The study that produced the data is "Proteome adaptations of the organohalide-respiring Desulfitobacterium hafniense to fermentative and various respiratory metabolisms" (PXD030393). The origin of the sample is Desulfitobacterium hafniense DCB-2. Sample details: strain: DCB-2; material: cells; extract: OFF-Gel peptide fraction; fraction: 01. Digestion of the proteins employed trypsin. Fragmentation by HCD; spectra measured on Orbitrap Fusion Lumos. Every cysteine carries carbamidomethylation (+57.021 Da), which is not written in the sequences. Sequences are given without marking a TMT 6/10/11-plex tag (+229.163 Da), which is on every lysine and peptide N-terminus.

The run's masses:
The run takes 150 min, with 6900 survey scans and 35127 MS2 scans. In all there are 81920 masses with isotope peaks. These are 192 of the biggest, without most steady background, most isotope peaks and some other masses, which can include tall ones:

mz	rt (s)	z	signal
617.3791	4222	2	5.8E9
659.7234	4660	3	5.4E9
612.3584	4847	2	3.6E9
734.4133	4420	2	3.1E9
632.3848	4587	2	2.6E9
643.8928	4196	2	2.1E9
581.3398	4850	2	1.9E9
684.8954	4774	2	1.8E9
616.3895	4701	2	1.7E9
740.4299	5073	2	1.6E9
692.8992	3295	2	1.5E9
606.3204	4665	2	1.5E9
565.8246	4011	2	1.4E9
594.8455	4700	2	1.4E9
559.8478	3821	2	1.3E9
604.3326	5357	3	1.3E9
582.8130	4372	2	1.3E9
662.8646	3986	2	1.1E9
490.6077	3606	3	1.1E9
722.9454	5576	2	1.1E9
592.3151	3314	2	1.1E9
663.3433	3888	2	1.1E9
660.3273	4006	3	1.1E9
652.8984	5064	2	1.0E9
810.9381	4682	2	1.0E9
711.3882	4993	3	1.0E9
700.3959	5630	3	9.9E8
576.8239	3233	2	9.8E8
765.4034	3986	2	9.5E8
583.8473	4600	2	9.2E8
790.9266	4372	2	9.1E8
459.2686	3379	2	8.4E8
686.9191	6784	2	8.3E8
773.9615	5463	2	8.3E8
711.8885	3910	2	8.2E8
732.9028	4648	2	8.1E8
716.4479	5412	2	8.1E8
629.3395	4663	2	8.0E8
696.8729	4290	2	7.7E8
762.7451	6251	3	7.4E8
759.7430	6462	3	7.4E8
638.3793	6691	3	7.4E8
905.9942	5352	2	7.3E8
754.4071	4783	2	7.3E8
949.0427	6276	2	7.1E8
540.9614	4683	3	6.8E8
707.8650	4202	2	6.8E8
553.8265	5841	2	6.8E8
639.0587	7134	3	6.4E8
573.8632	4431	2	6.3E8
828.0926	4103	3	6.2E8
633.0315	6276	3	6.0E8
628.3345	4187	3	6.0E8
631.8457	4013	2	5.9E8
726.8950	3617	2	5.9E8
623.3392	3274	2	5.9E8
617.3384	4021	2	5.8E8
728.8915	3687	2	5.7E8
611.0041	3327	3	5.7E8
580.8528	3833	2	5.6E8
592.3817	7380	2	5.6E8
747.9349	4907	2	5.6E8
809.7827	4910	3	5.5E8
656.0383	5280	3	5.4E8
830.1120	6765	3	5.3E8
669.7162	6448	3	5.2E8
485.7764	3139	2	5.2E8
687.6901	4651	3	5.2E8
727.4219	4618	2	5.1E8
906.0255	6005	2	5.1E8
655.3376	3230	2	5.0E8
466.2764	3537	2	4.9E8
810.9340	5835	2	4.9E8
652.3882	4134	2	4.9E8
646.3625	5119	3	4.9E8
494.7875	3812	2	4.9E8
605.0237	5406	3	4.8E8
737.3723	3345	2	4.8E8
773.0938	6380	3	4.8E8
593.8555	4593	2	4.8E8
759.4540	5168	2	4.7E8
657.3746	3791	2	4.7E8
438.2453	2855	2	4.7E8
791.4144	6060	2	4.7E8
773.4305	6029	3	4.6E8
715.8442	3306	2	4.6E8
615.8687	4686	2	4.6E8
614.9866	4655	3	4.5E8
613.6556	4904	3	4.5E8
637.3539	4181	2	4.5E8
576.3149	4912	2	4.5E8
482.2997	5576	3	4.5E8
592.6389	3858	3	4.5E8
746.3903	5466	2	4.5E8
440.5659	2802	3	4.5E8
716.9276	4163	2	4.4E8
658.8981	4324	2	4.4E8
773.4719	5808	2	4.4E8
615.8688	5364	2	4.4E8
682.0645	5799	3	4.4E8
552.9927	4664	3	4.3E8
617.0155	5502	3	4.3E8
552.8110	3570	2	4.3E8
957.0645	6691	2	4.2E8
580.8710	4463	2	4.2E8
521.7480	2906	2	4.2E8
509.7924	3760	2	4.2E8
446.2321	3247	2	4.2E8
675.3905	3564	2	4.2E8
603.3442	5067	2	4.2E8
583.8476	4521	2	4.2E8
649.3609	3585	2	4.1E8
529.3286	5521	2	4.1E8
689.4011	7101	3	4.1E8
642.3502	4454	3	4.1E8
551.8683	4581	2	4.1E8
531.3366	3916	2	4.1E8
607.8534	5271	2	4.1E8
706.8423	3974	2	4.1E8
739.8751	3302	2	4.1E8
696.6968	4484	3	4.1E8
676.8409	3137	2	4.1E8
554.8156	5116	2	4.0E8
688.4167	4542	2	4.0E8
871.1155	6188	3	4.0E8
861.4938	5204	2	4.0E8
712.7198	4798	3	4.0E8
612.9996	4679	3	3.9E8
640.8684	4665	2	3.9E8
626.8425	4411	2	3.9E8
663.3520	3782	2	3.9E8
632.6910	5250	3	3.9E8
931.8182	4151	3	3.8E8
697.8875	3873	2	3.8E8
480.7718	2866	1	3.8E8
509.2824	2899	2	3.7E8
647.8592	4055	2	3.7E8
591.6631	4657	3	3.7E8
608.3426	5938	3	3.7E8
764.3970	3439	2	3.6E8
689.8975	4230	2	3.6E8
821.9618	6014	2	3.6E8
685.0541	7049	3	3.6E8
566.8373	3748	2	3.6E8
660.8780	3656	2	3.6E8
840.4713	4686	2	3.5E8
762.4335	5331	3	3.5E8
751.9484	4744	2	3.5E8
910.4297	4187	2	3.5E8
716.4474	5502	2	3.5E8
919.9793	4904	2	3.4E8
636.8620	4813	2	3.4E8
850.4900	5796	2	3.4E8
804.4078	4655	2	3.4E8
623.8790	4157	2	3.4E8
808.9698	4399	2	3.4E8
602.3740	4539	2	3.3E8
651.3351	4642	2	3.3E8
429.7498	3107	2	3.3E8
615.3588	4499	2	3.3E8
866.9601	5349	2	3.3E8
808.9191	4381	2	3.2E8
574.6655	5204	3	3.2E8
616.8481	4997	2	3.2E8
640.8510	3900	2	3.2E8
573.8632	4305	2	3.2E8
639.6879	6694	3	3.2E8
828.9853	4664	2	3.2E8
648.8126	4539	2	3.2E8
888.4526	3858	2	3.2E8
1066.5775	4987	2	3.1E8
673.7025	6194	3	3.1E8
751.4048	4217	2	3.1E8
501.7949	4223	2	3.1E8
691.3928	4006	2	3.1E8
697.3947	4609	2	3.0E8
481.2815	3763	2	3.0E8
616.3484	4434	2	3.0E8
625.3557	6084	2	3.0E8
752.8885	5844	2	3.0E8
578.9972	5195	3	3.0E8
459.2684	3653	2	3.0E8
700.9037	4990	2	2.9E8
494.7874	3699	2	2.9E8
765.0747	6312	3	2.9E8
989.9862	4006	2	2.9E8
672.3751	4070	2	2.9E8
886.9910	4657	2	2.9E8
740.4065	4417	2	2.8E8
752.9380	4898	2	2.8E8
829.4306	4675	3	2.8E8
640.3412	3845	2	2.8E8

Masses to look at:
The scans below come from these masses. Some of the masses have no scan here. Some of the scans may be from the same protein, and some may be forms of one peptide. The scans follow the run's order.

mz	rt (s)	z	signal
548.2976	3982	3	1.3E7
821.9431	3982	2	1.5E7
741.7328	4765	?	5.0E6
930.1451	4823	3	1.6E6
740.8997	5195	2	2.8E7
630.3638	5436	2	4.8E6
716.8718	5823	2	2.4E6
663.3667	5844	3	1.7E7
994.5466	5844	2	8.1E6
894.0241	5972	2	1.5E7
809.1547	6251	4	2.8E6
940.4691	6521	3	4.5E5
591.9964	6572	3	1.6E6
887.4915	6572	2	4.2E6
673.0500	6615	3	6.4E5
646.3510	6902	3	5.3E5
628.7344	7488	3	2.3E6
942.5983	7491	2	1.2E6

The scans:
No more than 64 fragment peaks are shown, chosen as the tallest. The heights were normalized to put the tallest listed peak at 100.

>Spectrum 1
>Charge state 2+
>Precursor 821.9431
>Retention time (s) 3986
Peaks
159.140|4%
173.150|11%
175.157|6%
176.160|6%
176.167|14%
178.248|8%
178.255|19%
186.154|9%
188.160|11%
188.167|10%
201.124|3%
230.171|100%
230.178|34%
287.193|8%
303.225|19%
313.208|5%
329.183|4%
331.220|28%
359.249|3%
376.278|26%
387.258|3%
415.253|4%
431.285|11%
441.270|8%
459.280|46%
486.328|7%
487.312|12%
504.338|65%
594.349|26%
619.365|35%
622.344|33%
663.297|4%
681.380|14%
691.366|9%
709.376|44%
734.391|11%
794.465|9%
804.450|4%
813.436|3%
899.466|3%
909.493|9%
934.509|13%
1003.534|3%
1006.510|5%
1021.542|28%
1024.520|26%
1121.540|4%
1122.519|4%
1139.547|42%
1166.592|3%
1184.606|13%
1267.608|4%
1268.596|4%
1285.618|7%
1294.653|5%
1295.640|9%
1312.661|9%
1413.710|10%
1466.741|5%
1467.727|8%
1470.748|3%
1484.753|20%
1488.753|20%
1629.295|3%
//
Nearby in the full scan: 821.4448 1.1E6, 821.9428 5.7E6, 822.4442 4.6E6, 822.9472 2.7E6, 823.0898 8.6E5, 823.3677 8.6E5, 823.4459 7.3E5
Putative peptide: TQYSLSDDQK [0.99]
From: Formate--tetrahydrofolate ligase 2 (fhs2, Q24ZZ8)
Peak assignments:
201.12 → int(SL)
230.17 → whole tag
303.23 → a1
331.22 → b1
359.25 → y1-NH3
376.28 → y1
431.29 → a2
441.27 → b2-H2O
459.28 → b2
486.33 → y2-H2O
487.31 → y2-NH3
504.34 → y2
594.35 → a3
619.37 → y3
622.34 → b3
681.38 → a4
691.37 → b4-H2O
709.38 → b4
734.39 → y4
804.45 → b5-H2O
813.44 → precursor-NH3++
909.49 → b6
934.51 → y6
1003.53 → y7-H2O
1006.51 → b7-H2O
1021.54 → y7
1024.52 → b7
1121.54 → b8-H2O
1122.52 → b8-NH3
1139.55 → b8
1166.59 → y8-H2O
1184.61 → y8
1267.61 → b9
1294.65 → y9-H2O
1295.64 → y9-NH3
1312.66 → y9

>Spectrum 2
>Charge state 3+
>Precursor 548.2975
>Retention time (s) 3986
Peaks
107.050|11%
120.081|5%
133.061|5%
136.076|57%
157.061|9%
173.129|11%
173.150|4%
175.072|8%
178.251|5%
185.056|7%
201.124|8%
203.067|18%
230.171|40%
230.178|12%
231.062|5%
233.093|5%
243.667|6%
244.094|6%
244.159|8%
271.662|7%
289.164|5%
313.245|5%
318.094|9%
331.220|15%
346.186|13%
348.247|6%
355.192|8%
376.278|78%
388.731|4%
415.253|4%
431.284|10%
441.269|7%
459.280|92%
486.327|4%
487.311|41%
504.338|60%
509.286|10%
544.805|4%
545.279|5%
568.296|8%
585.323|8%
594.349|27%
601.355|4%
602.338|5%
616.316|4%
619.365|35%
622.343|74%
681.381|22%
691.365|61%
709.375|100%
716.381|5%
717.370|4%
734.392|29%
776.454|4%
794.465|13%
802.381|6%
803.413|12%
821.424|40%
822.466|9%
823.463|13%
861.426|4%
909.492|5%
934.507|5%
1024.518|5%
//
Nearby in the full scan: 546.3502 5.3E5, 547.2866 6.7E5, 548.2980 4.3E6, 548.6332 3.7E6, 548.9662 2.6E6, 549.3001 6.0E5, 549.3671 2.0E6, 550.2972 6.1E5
Same neutral mass as scan 1, at another charge and at about the same time. Shared peaks include that scan's b4, b6, b7, y1, y2, y3, y4 and y6.
Putative peptide: TQYSLSDDQK [0.99]
From: Formate--tetrahydrofolate ligase 2 (fhs2, Q24ZZ8)
Peak assignments:
136.08 → immonium Y
173.13 → int(SL-CO)
175.07 → int(SD-CO)
185.06 → int(SD-H2O)
201.12 → int(SL)
203.07 → int(SD)
230.17 → whole tag
231.06 → int(DD)
244.09 → int(DQ)
244.16 → y2-NH3++
318.09 → int(SDD)
331.22 → b1
376.28 → y1
431.28 → a2
441.27 → b2-H2O
459.28 → b2
486.33 → y2-H2O
487.31 → y2-NH3
504.34 → y2
594.35 → a3
601.36 → y3-H2O
602.34 → y3-NH3
619.37 → y3
622.34 → b3
681.38 → a4
691.37 → b4-H2O
709.38 → b4
716.38 → y4-H2O
717.37 → y4-NH3
734.39 → y4
794.47 → a5
803.41 → y5-H2O
821.42 → y5
822.47 → b5
909.49 → b6
934.51 → y6
1024.52 → b7

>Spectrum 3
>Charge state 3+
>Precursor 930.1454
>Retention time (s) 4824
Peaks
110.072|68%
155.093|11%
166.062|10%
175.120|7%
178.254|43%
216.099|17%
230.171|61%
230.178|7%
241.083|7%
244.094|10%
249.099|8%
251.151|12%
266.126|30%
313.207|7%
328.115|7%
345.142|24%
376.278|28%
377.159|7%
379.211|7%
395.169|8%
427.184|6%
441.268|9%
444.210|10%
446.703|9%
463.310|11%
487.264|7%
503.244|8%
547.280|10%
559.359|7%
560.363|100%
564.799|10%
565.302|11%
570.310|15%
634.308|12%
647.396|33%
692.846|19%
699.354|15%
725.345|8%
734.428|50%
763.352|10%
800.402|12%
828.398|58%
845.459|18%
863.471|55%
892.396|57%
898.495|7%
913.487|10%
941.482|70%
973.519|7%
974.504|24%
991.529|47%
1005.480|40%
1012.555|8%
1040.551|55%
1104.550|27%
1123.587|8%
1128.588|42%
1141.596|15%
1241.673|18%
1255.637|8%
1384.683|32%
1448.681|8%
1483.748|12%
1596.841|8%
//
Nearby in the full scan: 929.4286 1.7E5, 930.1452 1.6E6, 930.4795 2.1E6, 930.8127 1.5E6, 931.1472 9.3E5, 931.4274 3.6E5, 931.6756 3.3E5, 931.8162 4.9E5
Putative peptide: M[+15.9949]QEEELVTNEVIHQESSPSK [0.99]
From: Transcriptional regulator, PadR-like family (Dhaf_0838, B8FX15)
Peak assignments:
110.07 → immonium H
216.10 → int(TN)
230.17 → whole tag
244.09 → int(NE)
251.15 → int(IH)
266.13 → int(HQ)
345.14 → int(TNE)
376.28 → y1
377.16 → int(HQE-H2O)
379.21 → int(IHQ)
395.17 → int(HQE)
441.27 → b2-CH4SO
444.21 → int(VTNE)
463.31 → y2
487.26 → y7-H2O++
560.36 → y3
564.80 → y8++
565.30 → y8++ iso1
570.31 → b3-CH4SO
634.31 → b3
647.40 → y4
699.35 → b4-CH4SO
734.43 → y5
763.35 → b4
828.40 → b5-CH4SO
845.46 → y6-H2O
863.47 → y6
892.40 → b5
941.48 → b6-CH4SO
973.52 → y7-H2O
974.50 → y7-NH3
991.53 → y7
1005.48 → b6
1040.55 → b7-CH4SO
1104.55 → b7
1128.59 → y8
1141.60 → b8-CH4SO
1241.67 → y9
1255.64 → b9-CH4SO
1384.68 → b10-CH4SO
1448.68 → b10
1483.75 → b11-CH4SO
1596.84 → b12-CH4SO

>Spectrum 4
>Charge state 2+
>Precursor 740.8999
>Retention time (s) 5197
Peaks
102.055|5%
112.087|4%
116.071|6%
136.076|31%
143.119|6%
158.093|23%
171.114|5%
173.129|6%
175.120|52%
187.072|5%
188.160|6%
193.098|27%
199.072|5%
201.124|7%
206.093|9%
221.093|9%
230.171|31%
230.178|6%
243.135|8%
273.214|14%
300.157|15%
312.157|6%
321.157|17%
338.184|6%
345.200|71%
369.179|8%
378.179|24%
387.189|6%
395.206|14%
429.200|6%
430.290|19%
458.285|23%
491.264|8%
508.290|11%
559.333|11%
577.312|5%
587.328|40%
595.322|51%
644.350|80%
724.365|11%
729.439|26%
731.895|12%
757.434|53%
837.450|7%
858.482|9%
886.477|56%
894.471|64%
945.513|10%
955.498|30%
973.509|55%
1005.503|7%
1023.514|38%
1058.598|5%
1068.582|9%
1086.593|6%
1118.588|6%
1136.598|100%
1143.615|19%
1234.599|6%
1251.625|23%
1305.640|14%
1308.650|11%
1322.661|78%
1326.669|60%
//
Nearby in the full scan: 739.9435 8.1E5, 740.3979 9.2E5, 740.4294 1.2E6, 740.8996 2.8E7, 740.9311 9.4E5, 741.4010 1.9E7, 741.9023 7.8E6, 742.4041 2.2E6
Putative peptide: DIEGIESIGYR [0.99]
From: Formate--tetrahydrofolate ligase 2 (fhs2, Q24ZZ8)
Peak assignments:
102.06 → immonium E
112.09 → immonium R-NH3
136.08 → immonium Y
143.12 → int(GI-CO)
158.09 → y1-NH3
171.11 → int(GI)
173.13 → int(SI-CO)
175.12 → y1
187.07 → int(EG)
193.10 → int(GY-CO)
201.12 → int(SI)
221.09 → int(GY)
230.17 → whole tag
243.14 → int(IE)
300.16 → int(IEG)
321.16 → y2-NH3
338.18 → y2
345.20 → b1
378.18 → y3-NH3
387.19 → int(GIES)
395.21 → y3
429.20 → int(EGIE)
430.29 → a2
458.29 → b2
491.26 → y4-NH3
508.29 → y4
559.33 → a3
577.31 → y5-H2O
587.33 → b3
595.32 → y5
644.35 → b4
724.37 → y6
729.44 → a5
731.90 → precursor-H2O++
757.43 → b5
837.45 → y7
858.48 → a6
886.48 → b6
894.47 → y8
945.51 → a7
955.50 → b7-H2O
973.51 → b7
1005.50 → y9-H2O
1023.51 → y9
1058.60 → a8
1068.58 → b8-H2O
1086.59 → b8
1118.59 → y10-H2O
1136.60 → y10
1143.62 → b9

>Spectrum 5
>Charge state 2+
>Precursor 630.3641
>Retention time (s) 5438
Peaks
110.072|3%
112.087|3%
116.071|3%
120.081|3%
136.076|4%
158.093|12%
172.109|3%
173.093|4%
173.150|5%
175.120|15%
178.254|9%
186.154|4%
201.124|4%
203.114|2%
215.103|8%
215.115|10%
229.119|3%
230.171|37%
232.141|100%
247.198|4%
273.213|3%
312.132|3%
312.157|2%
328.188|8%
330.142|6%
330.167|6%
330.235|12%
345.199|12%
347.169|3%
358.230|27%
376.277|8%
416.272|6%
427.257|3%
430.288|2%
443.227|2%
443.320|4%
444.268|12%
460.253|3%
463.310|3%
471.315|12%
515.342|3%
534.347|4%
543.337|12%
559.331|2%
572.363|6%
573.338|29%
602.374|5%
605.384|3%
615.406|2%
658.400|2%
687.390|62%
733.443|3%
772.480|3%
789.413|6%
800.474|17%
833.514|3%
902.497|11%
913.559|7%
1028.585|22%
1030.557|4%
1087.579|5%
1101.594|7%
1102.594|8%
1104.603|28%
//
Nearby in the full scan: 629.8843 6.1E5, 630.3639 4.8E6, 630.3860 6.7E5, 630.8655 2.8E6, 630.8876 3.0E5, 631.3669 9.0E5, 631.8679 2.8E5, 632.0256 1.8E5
Putative peptide: QLTDILDGR [0.99]
From: Cobalamin synthesis protein P47K (Dhaf_1916, B8FR41)
Peak assignments:
112.09 → immonium R-NH3
158.09 → y1-NH3
175.12 → y1
201.12 → int(DI-CO)
215.12 → y2-NH3
229.12 → int(DI)
230.17 → whole tag
232.14 → y2
312.16 → int(LTD-H2O)
330.14 → y3-NH3
330.17 → int(LTD)
330.24 → a1
347.17 → y3
358.23 → b1
443.23 → y4-NH3
443.32 → a2
460.25 → y4
471.32 → b2
572.36 → b3
573.34 → y5
687.39 → b4
772.48 → a5
789.41 → y7
800.47 → b5
902.50 → y8
913.56 → b6
1028.59 → b7

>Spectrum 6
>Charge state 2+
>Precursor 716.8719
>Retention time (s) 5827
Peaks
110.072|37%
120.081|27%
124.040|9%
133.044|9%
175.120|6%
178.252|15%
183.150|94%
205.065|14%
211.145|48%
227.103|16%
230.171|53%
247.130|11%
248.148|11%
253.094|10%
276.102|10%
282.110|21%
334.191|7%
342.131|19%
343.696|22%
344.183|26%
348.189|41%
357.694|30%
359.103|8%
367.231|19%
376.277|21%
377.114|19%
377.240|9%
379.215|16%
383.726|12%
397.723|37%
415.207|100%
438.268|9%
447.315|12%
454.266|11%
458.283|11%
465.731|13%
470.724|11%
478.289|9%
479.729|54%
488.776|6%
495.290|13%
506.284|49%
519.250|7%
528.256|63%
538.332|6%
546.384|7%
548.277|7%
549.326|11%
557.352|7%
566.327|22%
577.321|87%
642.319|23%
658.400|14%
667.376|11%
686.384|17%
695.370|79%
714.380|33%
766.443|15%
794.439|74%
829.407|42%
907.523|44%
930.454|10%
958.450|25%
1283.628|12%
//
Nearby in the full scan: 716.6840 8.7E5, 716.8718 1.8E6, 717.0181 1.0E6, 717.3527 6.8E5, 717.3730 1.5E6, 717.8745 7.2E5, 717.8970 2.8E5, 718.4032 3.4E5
Putative peptide: FEAHDEPIVF [0.99]
From: Probable 6-oxopurine nucleoside phosphorylase (Dhaf_3766, B8FRM2)
Peak assignments:
110.07 → immonium H
120.08 → immonium F
230.17 → whole tag
342.13 → int(DEP)
377.24 → b1
415.21 → b5++
470.72 → b6-H2O++
478.29 → a2
479.73 → b6++
506.28 → b2
519.25 → b7-H2O++
528.26 → b7++
549.33 → a3
577.32 → b3
686.38 → a4
714.38 → b4
829.41 → b5
930.45 → a6
958.45 → b6

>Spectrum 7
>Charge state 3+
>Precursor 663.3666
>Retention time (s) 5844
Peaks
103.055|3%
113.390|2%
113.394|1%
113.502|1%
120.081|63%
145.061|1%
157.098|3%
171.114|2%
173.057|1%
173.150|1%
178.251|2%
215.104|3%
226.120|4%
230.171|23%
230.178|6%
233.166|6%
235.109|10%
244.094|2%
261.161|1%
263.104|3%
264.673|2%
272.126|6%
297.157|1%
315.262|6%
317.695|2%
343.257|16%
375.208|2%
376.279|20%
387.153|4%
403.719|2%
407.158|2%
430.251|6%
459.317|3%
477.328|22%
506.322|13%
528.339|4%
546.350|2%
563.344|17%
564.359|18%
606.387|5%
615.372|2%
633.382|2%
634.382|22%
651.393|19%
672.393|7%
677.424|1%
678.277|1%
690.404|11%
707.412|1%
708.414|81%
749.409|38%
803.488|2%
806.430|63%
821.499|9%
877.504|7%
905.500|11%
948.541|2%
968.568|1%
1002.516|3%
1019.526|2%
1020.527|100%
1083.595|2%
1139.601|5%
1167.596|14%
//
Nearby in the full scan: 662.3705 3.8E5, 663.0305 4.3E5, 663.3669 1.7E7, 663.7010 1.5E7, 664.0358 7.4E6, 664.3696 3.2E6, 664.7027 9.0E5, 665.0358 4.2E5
Putative peptide: IYGADGVDFIGSSTK [0.99]
From: Formate--tetrahydrofolate ligase 2 (fhs2, Q24ZZ8)
Peak assignments:
120.08 → immonium F
145.06 → int(GS)
157.10 → int(GV)
171.11 → int(IG)
173.06 → int(DG)
215.10 → int(VD)
230.17 → whole tag
233.17 → int(FI-CO)
235.11 → int(DF-CO)
244.09 → int(GAD)
261.16 → int(FI)
263.10 → int(DF)
272.13 → int(DGV)
315.26 → a1
343.26 → b1
376.28 → y1
387.15 → int(DGVD)
407.16 → int(YGAD)
459.32 → y2-H2O
477.33 → y2
506.32 → b2
546.35 → y3-H2O
563.34 → b3
564.36 → y3
606.39 → a4
633.38 → y4-H2O
634.38 → b4
651.39 → y4
690.40 → y5-H2O
708.41 → y5
749.41 → b5
803.49 → y6-H2O
806.43 → b6
821.50 → y6
877.50 → a7
905.50 → b7
968.57 → y7
1002.52 → b8-H2O
1020.53 → b8
1083.60 → y8
1139.60 → a9
1167.60 → b9

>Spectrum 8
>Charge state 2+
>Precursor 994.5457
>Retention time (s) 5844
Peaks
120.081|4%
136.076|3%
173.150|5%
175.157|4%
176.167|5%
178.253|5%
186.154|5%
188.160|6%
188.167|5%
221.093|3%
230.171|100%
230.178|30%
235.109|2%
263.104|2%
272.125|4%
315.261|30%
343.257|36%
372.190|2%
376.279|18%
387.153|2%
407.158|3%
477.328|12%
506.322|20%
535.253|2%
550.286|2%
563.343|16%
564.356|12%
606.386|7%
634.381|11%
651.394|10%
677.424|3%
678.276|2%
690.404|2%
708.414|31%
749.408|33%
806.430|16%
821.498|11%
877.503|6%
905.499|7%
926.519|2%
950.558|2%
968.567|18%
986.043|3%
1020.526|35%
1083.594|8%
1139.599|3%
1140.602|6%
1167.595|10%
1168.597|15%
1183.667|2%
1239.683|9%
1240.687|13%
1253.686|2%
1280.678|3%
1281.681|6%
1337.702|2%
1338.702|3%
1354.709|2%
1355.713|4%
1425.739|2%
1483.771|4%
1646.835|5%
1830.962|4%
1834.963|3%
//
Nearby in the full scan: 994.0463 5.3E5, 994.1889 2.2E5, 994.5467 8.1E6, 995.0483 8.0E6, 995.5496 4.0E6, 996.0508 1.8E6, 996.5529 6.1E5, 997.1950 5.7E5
Same neutral mass as scan 7, at another charge and at about the same time. Recurring here: scan 7's y1, y2, y3, y4, y5, y6, y7 and y8.
Putative peptide: IYGADGVDFIGSSTK [0.99]
From: Formate--tetrahydrofolate ligase 2 (fhs2, Q24ZZ8)
Peak assignments:
120.08 → immonium F
136.08 → immonium Y
221.09 → int(YG)
230.17 → whole tag
235.11 → int(DF-CO)
263.10 → int(DF)
272.13 → int(DGV)
315.26 → a1
343.26 → b1
376.28 → y1
387.15 → int(DGVD)
407.16 → int(YGAD)
477.33 → y2
506.32 → b2
563.34 → b3
564.36 → y3
606.39 → a4
634.38 → b4
651.39 → y4
690.40 → y5-H2O
708.41 → y5
749.41 → b5
806.43 → b6
821.50 → y6
877.50 → a7
905.50 → b7
950.56 → y7-H2O
968.57 → y7
986.04 → precursor-NH3++
1020.53 → b8
1083.59 → y8
1139.60 → a9
1167.60 → b9
1168.60 → b9 iso1
1239.68 → y10
1240.69 → y10 iso1
1280.68 → b10
1337.70 → b11
1338.70 → b11 iso1
1354.71 → y11
1425.74 → y12

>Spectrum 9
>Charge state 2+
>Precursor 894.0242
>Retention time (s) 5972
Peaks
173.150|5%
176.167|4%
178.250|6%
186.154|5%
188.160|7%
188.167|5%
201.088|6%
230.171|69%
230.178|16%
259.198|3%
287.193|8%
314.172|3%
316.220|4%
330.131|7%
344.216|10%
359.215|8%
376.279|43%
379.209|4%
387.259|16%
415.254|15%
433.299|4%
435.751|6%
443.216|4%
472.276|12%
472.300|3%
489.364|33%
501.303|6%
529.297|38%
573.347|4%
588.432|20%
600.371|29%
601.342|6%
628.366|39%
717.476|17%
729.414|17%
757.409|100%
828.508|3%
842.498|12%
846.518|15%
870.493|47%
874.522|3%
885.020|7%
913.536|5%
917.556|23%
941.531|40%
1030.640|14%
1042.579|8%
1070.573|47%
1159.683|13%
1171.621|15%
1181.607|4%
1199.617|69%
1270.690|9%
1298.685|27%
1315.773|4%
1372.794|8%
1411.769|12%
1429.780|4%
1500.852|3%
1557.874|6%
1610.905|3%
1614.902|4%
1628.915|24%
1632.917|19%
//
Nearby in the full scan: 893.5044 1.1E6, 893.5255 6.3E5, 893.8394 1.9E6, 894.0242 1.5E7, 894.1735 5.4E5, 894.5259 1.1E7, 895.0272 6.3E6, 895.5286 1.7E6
Putative peptide: GGAGGVELAEEVLK [0.99]
From: Formate--tetrahydrofolate ligase 2 (fhs2, Q24ZZ8)
Peak assignments:
201.09 → int(AE)
230.17 → whole tag
259.20 → a1
287.19 → b1
314.17 → int(ELA)
316.22 → a2
330.13 → int(AEE)
344.22 → b2
376.28 → y1
387.26 → a3
415.25 → b3
443.22 → int(ELAE)
472.28 → b4
489.36 → y2
501.30 → a5
529.30 → b5
588.43 → y3
600.37 → a6
628.37 → b6
717.48 → y4
729.41 → a7
757.41 → b7
828.51 → y5-H2O
842.50 → a8
846.52 → y5
870.49 → b8
885.02 → precursor-H2O++
913.54 → a9
917.56 → y6
941.53 → b9
1030.64 → y7
1042.58 → a10
1070.57 → b10
1159.68 → y8
1171.62 → a11
1181.61 → b11-H2O
1199.62 → b11
1270.69 → a12
1298.69 → b12
1315.77 → y10
1372.79 → y11
1411.77 → b13
1500.85 → y13

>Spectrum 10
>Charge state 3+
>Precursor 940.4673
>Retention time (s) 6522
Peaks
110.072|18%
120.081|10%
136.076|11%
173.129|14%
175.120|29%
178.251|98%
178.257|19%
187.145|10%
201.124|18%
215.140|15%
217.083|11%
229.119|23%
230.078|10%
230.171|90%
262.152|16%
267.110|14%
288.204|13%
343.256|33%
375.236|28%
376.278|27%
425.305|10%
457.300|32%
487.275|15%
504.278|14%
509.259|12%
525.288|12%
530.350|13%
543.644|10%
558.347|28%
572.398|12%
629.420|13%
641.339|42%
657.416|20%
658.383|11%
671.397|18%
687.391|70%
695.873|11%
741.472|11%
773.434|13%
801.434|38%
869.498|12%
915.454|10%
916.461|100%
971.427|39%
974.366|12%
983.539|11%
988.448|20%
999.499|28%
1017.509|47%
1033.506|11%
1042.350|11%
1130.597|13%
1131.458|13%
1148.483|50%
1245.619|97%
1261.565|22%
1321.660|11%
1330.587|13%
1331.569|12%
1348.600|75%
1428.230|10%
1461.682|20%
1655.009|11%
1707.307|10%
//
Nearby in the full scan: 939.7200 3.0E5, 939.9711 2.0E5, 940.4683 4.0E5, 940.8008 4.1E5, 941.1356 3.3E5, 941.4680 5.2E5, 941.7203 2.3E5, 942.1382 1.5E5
Putative peptide: LNTENDTLDLISLCW[+31.9898]EHELSR [0.90]
From: Transcriptional regulator, PadR-like family (Dhaf_0838, B8FX15)
Peak assignments:
110.07 → immonium H
173.13 → int(IS-CO)
175.12 → y1
187.15 → int(TL-CO)
201.12 → int(IS)
215.14 → int(TL)
217.08 → int(DT)
229.12 → int(LD)
230.08 → int(ND)
230.17 → whole tag
262.15 → y2
267.11 → int(EH)
343.26 → b1
375.24 → y3
457.30 → b2
504.28 → y4
530.35 → a3
558.35 → b3
641.34 → y5
687.39 → b4
773.43 → a5
801.43 → b5
916.46 → b6
971.43 → y7-NH3
988.45 → y7
999.50 → b7-H2O
1017.51 → b7
1130.60 → b8
1131.46 → y8-NH3
1148.48 → y8
1245.62 → b9
1261.57 → y9
1330.59 → y10-H2O
1331.57 → y10-NH3
1348.60 → y10
1461.68 → y11

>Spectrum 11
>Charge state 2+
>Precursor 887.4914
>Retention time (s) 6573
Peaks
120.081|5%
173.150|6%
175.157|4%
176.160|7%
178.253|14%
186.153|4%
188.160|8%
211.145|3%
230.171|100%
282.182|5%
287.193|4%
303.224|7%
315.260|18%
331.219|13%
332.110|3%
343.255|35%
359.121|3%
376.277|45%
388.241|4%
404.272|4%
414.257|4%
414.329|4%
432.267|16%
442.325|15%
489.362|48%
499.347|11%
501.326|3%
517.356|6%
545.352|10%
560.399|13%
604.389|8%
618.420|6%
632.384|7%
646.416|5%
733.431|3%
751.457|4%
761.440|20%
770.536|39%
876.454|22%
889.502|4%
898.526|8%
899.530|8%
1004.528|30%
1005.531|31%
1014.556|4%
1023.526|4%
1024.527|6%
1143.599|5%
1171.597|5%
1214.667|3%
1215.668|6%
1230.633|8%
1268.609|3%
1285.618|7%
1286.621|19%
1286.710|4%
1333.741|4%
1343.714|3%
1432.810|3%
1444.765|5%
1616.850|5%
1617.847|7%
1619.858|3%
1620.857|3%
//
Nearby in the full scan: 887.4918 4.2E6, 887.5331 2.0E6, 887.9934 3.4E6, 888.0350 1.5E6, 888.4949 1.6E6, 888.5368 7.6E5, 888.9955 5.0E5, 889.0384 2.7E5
Putative peptide: TTLSEDFFDLK [0.99]
From: Transcriptional regulator, PadR-like family (Dhaf_0838, B8FX15)
Peak assignments:
120.08 → immonium F
230.17 → whole tag
303.22 → a1
331.22 → b1
332.11 → int(SED)
376.28 → y1
404.27 → a2
414.26 → b2-H2O
432.27 → b2
489.36 → y2
517.36 → a3
545.35 → b3
604.39 → y3
632.38 → b4
751.46 → y4
876.45 → b6
898.53 → y5
899.53 → y5 iso1
1023.53 → b7
1285.62 → b9

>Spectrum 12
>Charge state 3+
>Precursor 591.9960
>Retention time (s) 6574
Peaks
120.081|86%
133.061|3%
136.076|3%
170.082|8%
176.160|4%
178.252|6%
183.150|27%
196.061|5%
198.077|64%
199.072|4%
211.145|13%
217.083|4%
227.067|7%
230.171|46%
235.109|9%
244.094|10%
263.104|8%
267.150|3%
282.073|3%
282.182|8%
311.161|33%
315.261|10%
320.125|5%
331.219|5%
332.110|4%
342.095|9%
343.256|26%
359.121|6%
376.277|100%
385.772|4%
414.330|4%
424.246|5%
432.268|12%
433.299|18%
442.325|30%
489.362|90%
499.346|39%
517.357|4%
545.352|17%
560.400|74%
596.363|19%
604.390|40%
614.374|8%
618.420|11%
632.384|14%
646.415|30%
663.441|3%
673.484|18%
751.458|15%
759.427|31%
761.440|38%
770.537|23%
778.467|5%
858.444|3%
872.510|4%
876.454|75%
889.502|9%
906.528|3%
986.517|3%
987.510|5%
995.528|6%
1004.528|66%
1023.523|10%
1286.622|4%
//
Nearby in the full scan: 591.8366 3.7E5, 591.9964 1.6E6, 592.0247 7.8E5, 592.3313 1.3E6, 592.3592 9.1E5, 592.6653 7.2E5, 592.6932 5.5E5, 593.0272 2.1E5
Same neutral mass as scan 11, in a different charge state and at about the same time. Shared peaks include that scan's b3, b4, b6, b7, y1, y2, y3 and y4.
Putative peptide: TTLSEDFFDLK [0.99]
From: Transcriptional regulator, PadR-like family (Dhaf_0838, B8FX15)
Peak assignments:
120.08 → immonium F
230.17 → whole tag
331.22 → b1
332.11 → int(SED)
376.28 → y1
432.27 → b2
489.36 → y2
517.36 → a3
545.35 → b3
604.39 → y3
614.37 → b4-H2O
632.38 → b4
751.46 → y4
858.44 → b6-H2O
876.45 → b6
995.53 → a7
1023.52 → b7

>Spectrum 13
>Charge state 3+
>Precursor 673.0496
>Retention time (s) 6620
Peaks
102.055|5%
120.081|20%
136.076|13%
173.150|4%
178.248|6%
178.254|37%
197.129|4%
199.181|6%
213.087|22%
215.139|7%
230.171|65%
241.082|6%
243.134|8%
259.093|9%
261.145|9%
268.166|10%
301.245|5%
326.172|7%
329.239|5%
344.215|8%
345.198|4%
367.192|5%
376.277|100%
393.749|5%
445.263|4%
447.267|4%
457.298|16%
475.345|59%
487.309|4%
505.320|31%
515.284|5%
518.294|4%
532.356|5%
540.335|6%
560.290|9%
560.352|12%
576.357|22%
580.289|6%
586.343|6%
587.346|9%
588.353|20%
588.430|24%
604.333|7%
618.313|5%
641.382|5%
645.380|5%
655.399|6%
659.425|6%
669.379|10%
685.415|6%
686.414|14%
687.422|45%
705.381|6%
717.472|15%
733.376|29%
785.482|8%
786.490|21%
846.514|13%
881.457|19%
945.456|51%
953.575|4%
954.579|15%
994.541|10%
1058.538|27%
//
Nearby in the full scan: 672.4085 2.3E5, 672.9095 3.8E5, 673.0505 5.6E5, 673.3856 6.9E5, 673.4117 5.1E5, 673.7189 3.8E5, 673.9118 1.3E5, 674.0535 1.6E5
Putative peptide: VQM[+15.9949]EPDLLEEIVK [0.99]
From: Cobalamin synthesis protein P47K (Dhaf_1916, B8FR41)
Peak assignments:
102.06 → immonium E
230.17 → whole tag
301.25 → a1
326.17 → int(PDL)
329.24 → b1
376.28 → y1
457.30 → b2
475.35 → y2
540.34 → b3-CH4SO
588.43 → y3
604.33 → b3
669.38 → b4-CH4SO
705.38 → a4
717.47 → y4
733.38 → b4
846.51 → y5
881.46 → b6-CH4SO
945.46 → b6
994.54 → b7-CH4SO
1058.54 → b7

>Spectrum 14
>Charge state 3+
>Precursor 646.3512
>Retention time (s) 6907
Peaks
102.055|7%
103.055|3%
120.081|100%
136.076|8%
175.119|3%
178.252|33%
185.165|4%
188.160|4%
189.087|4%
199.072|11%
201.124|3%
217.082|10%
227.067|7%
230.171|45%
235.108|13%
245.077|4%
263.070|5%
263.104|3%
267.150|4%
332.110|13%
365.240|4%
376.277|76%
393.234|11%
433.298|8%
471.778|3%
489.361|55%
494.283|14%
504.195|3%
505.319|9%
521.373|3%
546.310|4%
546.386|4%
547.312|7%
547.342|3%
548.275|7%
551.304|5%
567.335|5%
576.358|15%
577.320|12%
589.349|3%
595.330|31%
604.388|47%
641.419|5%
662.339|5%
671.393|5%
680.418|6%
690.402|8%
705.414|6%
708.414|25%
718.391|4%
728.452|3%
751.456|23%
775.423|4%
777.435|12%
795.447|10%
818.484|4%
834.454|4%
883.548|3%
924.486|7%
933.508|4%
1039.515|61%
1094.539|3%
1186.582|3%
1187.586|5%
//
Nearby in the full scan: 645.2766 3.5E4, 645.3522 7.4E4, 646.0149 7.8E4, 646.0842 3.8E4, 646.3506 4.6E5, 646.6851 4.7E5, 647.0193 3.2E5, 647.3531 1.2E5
Compared with scan 11, this peptide measures about 163.06 Da heavier. Shared peaks include that scan's y1, y2, y3 and y4. Moved by the same mass: scan 11's b1 to 494.28 (b2 here), b2 to 595.33 (b3 here), b3 to 708.41 (b4 here), b4 to 795.45 (b5 here), b6 to 1039.52 (b7 here).
Putative peptide: YTTLSEDFFDLK [0.99]
From: Transcriptional regulator, PadR-like family (Dhaf_0838, B8FX15)
Peak assignments:
102.06 → immonium E
120.08 → immonium F
136.08 → immonium Y
189.09 → int(SE-CO)
199.07 → int(SE-H2O)
201.12 → int(LS)
217.08 → int(SE)
227.07 → int(ED-H2O)
230.17 → whole tag
235.11 → int(DF-CO)
245.08 → int(ED)
263.10 → int(DF)
332.11 → int(SED)
365.24 → a1
376.28 → y1
393.23 → b1
489.36 → y2
494.28 → b2
567.34 → a3
577.32 → b3-H2O
595.33 → b3
604.39 → y3
680.42 → a4
690.40 → b4-H2O
708.41 → b4
751.46 → y4
777.44 → b5-H2O
795.45 → b5
924.49 → b6
1039.52 → b7
1186.58 → b8

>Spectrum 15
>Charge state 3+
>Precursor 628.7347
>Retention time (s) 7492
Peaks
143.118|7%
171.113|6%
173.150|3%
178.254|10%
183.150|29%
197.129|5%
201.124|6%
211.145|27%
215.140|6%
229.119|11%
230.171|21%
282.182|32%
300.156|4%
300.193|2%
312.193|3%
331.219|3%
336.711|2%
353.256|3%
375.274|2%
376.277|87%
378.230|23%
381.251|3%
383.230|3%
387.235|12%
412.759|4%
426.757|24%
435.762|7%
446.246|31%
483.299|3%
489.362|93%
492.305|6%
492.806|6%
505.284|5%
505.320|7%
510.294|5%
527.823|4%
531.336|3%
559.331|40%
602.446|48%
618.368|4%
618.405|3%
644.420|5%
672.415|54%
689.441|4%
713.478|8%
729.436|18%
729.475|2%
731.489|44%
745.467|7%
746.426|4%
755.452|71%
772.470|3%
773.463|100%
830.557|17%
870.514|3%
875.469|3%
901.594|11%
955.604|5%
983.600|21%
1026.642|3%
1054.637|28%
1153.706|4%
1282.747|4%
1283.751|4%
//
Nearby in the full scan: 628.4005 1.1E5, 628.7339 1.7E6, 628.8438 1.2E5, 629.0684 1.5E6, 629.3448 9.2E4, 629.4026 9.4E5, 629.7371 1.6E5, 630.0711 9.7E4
Putative peptide: TDLLTPLAVEILK [0.99]
From: Cobalamin synthesis protein P47K (Dhaf_1916, B8FR41)
Peak assignments:
143.12 → int(AV-CO)
171.11 → int(AV)
183.15 → int(PL-CO)
197.13 → int(LT-H2O)
201.12 → int(DL-CO)
211.15 → int(PL)
215.14 → int(LT)
229.12 → int(DL)
230.17 → whole tag
282.18 → int(PLA)
300.16 → int(AVE)
312.19 → int(LTP)
331.22 → b1
376.28 → y1
381.25 → int(PLAV)
383.23 → int(TPLA)
446.25 → b2
489.36 → y2
510.29 → int(PLAVE)
531.34 → a3
559.33 → b3
602.45 → y3
644.42 → a4
672.42 → b4
713.48 → y4-H2O
731.49 → y4
745.47 → a5
755.45 → b5-H2O
773.46 → b5
830.56 → y5
870.51 → b6
901.59 → y6
955.60 → a7
983.60 → b7
1026.64 → a8
1054.64 → b8
1153.71 → b9
1282.75 → b10
1283.75 → b10 iso1

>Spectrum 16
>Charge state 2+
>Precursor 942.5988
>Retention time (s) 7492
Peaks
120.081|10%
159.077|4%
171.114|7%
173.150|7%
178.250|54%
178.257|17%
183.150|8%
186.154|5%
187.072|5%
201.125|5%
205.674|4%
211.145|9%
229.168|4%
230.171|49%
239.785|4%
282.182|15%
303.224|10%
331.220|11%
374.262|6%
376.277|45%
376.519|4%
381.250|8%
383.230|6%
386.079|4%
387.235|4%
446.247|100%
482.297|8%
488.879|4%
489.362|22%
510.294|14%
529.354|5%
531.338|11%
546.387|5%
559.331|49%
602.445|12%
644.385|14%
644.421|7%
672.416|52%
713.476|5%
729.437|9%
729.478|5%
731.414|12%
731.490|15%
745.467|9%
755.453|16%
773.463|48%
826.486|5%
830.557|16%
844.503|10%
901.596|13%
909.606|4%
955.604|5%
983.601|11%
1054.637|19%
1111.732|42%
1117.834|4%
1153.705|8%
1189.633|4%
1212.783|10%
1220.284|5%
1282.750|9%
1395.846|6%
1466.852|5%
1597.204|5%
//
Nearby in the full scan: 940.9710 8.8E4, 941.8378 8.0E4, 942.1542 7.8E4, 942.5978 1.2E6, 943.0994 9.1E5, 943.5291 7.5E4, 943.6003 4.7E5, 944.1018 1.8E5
The same neutral mass as scan 15, at another charge and at about the same time. The peaks in common include scan 15's b9, b10, y1, y2, y3, y4, y5 and y6.
Putative peptide: TDLLTPLAVEILK [0.99]
From: Cobalamin synthesis protein P47K (Dhaf_1916, B8FR41)
Peak assignments:
171.11 → int(AV)
183.15 → int(PL-CO)
211.15 → int(PL)
230.17 → whole tag
282.18 → int(PLA)
303.22 → a1
331.22 → b1
376.28 → y1
381.25 → int(PLAV)
383.23 → int(TPLA)
446.25 → b2
489.36 → y2
510.29 → int(PLAVE)
531.34 → a3
559.33 → b3
602.45 → y3
644.42 → a4
672.42 → b4
713.48 → y4-H2O
731.49 → y4
745.47 → a5
755.45 → b5-H2O
773.46 → b5
830.56 → y5
901.60 → y6
955.60 → a7
983.60 → b7
1054.64 → b8
1111.73 → y8
1153.71 → b9
1212.78 → y9
1282.75 → b10
1395.85 → b11

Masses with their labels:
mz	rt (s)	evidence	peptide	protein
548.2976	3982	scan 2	TQYSLSDDQK	fhs2
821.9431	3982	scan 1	TQYSLSDDQK	fhs2
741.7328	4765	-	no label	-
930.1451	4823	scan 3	M[+15.9949]QEEELVTNEVIHQESSPSK	Transcriptional regulator, PadR-like family (B8FX15)
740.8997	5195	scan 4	DIEGIESIGYR	fhs2
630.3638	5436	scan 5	QLTDILDGR	Cobalamin synthesis protein P47K (B8FR41)
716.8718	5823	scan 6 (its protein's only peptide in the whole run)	FEAHDEPIVF	Probable 6-oxopurine nucleoside phosphorylase (B8FRM2) (rests on one peptide)
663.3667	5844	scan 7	IYGADGVDFIGSSTK	fhs2
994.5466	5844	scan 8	IYGADGVDFIGSSTK	fhs2
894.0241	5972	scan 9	GGAGGVELAEEVLK	fhs2
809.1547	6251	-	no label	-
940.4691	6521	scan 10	LNTENDTLDLISLCW[+31.9898]EHELSR	Transcriptional regulator, PadR-like family (B8FX15)
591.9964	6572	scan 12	TTLSEDFFDLK	Transcriptional regulator, PadR-like family (B8FX15)
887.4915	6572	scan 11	TTLSEDFFDLK	Transcriptional regulator, PadR-like family (B8FX15)
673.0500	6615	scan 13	VQM[+15.9949]EPDLLEEIVK	Cobalamin synthesis protein P47K (B8FR41)
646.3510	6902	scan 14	YTTLSEDFFDLK	Transcriptional regulator, PadR-like family (B8FX15)
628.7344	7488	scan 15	TDLLTPLAVEILK	Cobalamin synthesis protein P47K (B8FR41)
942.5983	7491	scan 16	TDLLTPLAVEILK	Cobalamin synthesis protein P47K (B8FR41)

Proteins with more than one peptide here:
- Scans 1, 2, 4, 7, 8 and 9: 4 peptides of Formate--tetrahydrofolate ligase 2 (fhs2, Q24ZZ8). These scans cover residues 415-428, 457-482 and 491-500 of its 558 residues.
- Scans 3, 10, 11, 12 and 14: 4 peptides of Transcriptional regulator, PadR-like family (Dhaf_0838, B8FX15). These scans cover residues 47-66, 209-229 and 234-245 of its 305 residues.
- Scans 5, 13, 15 and 16: 3 peptides of Cobalamin synthesis protein P47K (Dhaf_1916, B8FR41). These scans cover residues 129-137, 164-176 and 314-326 of its 363 residues.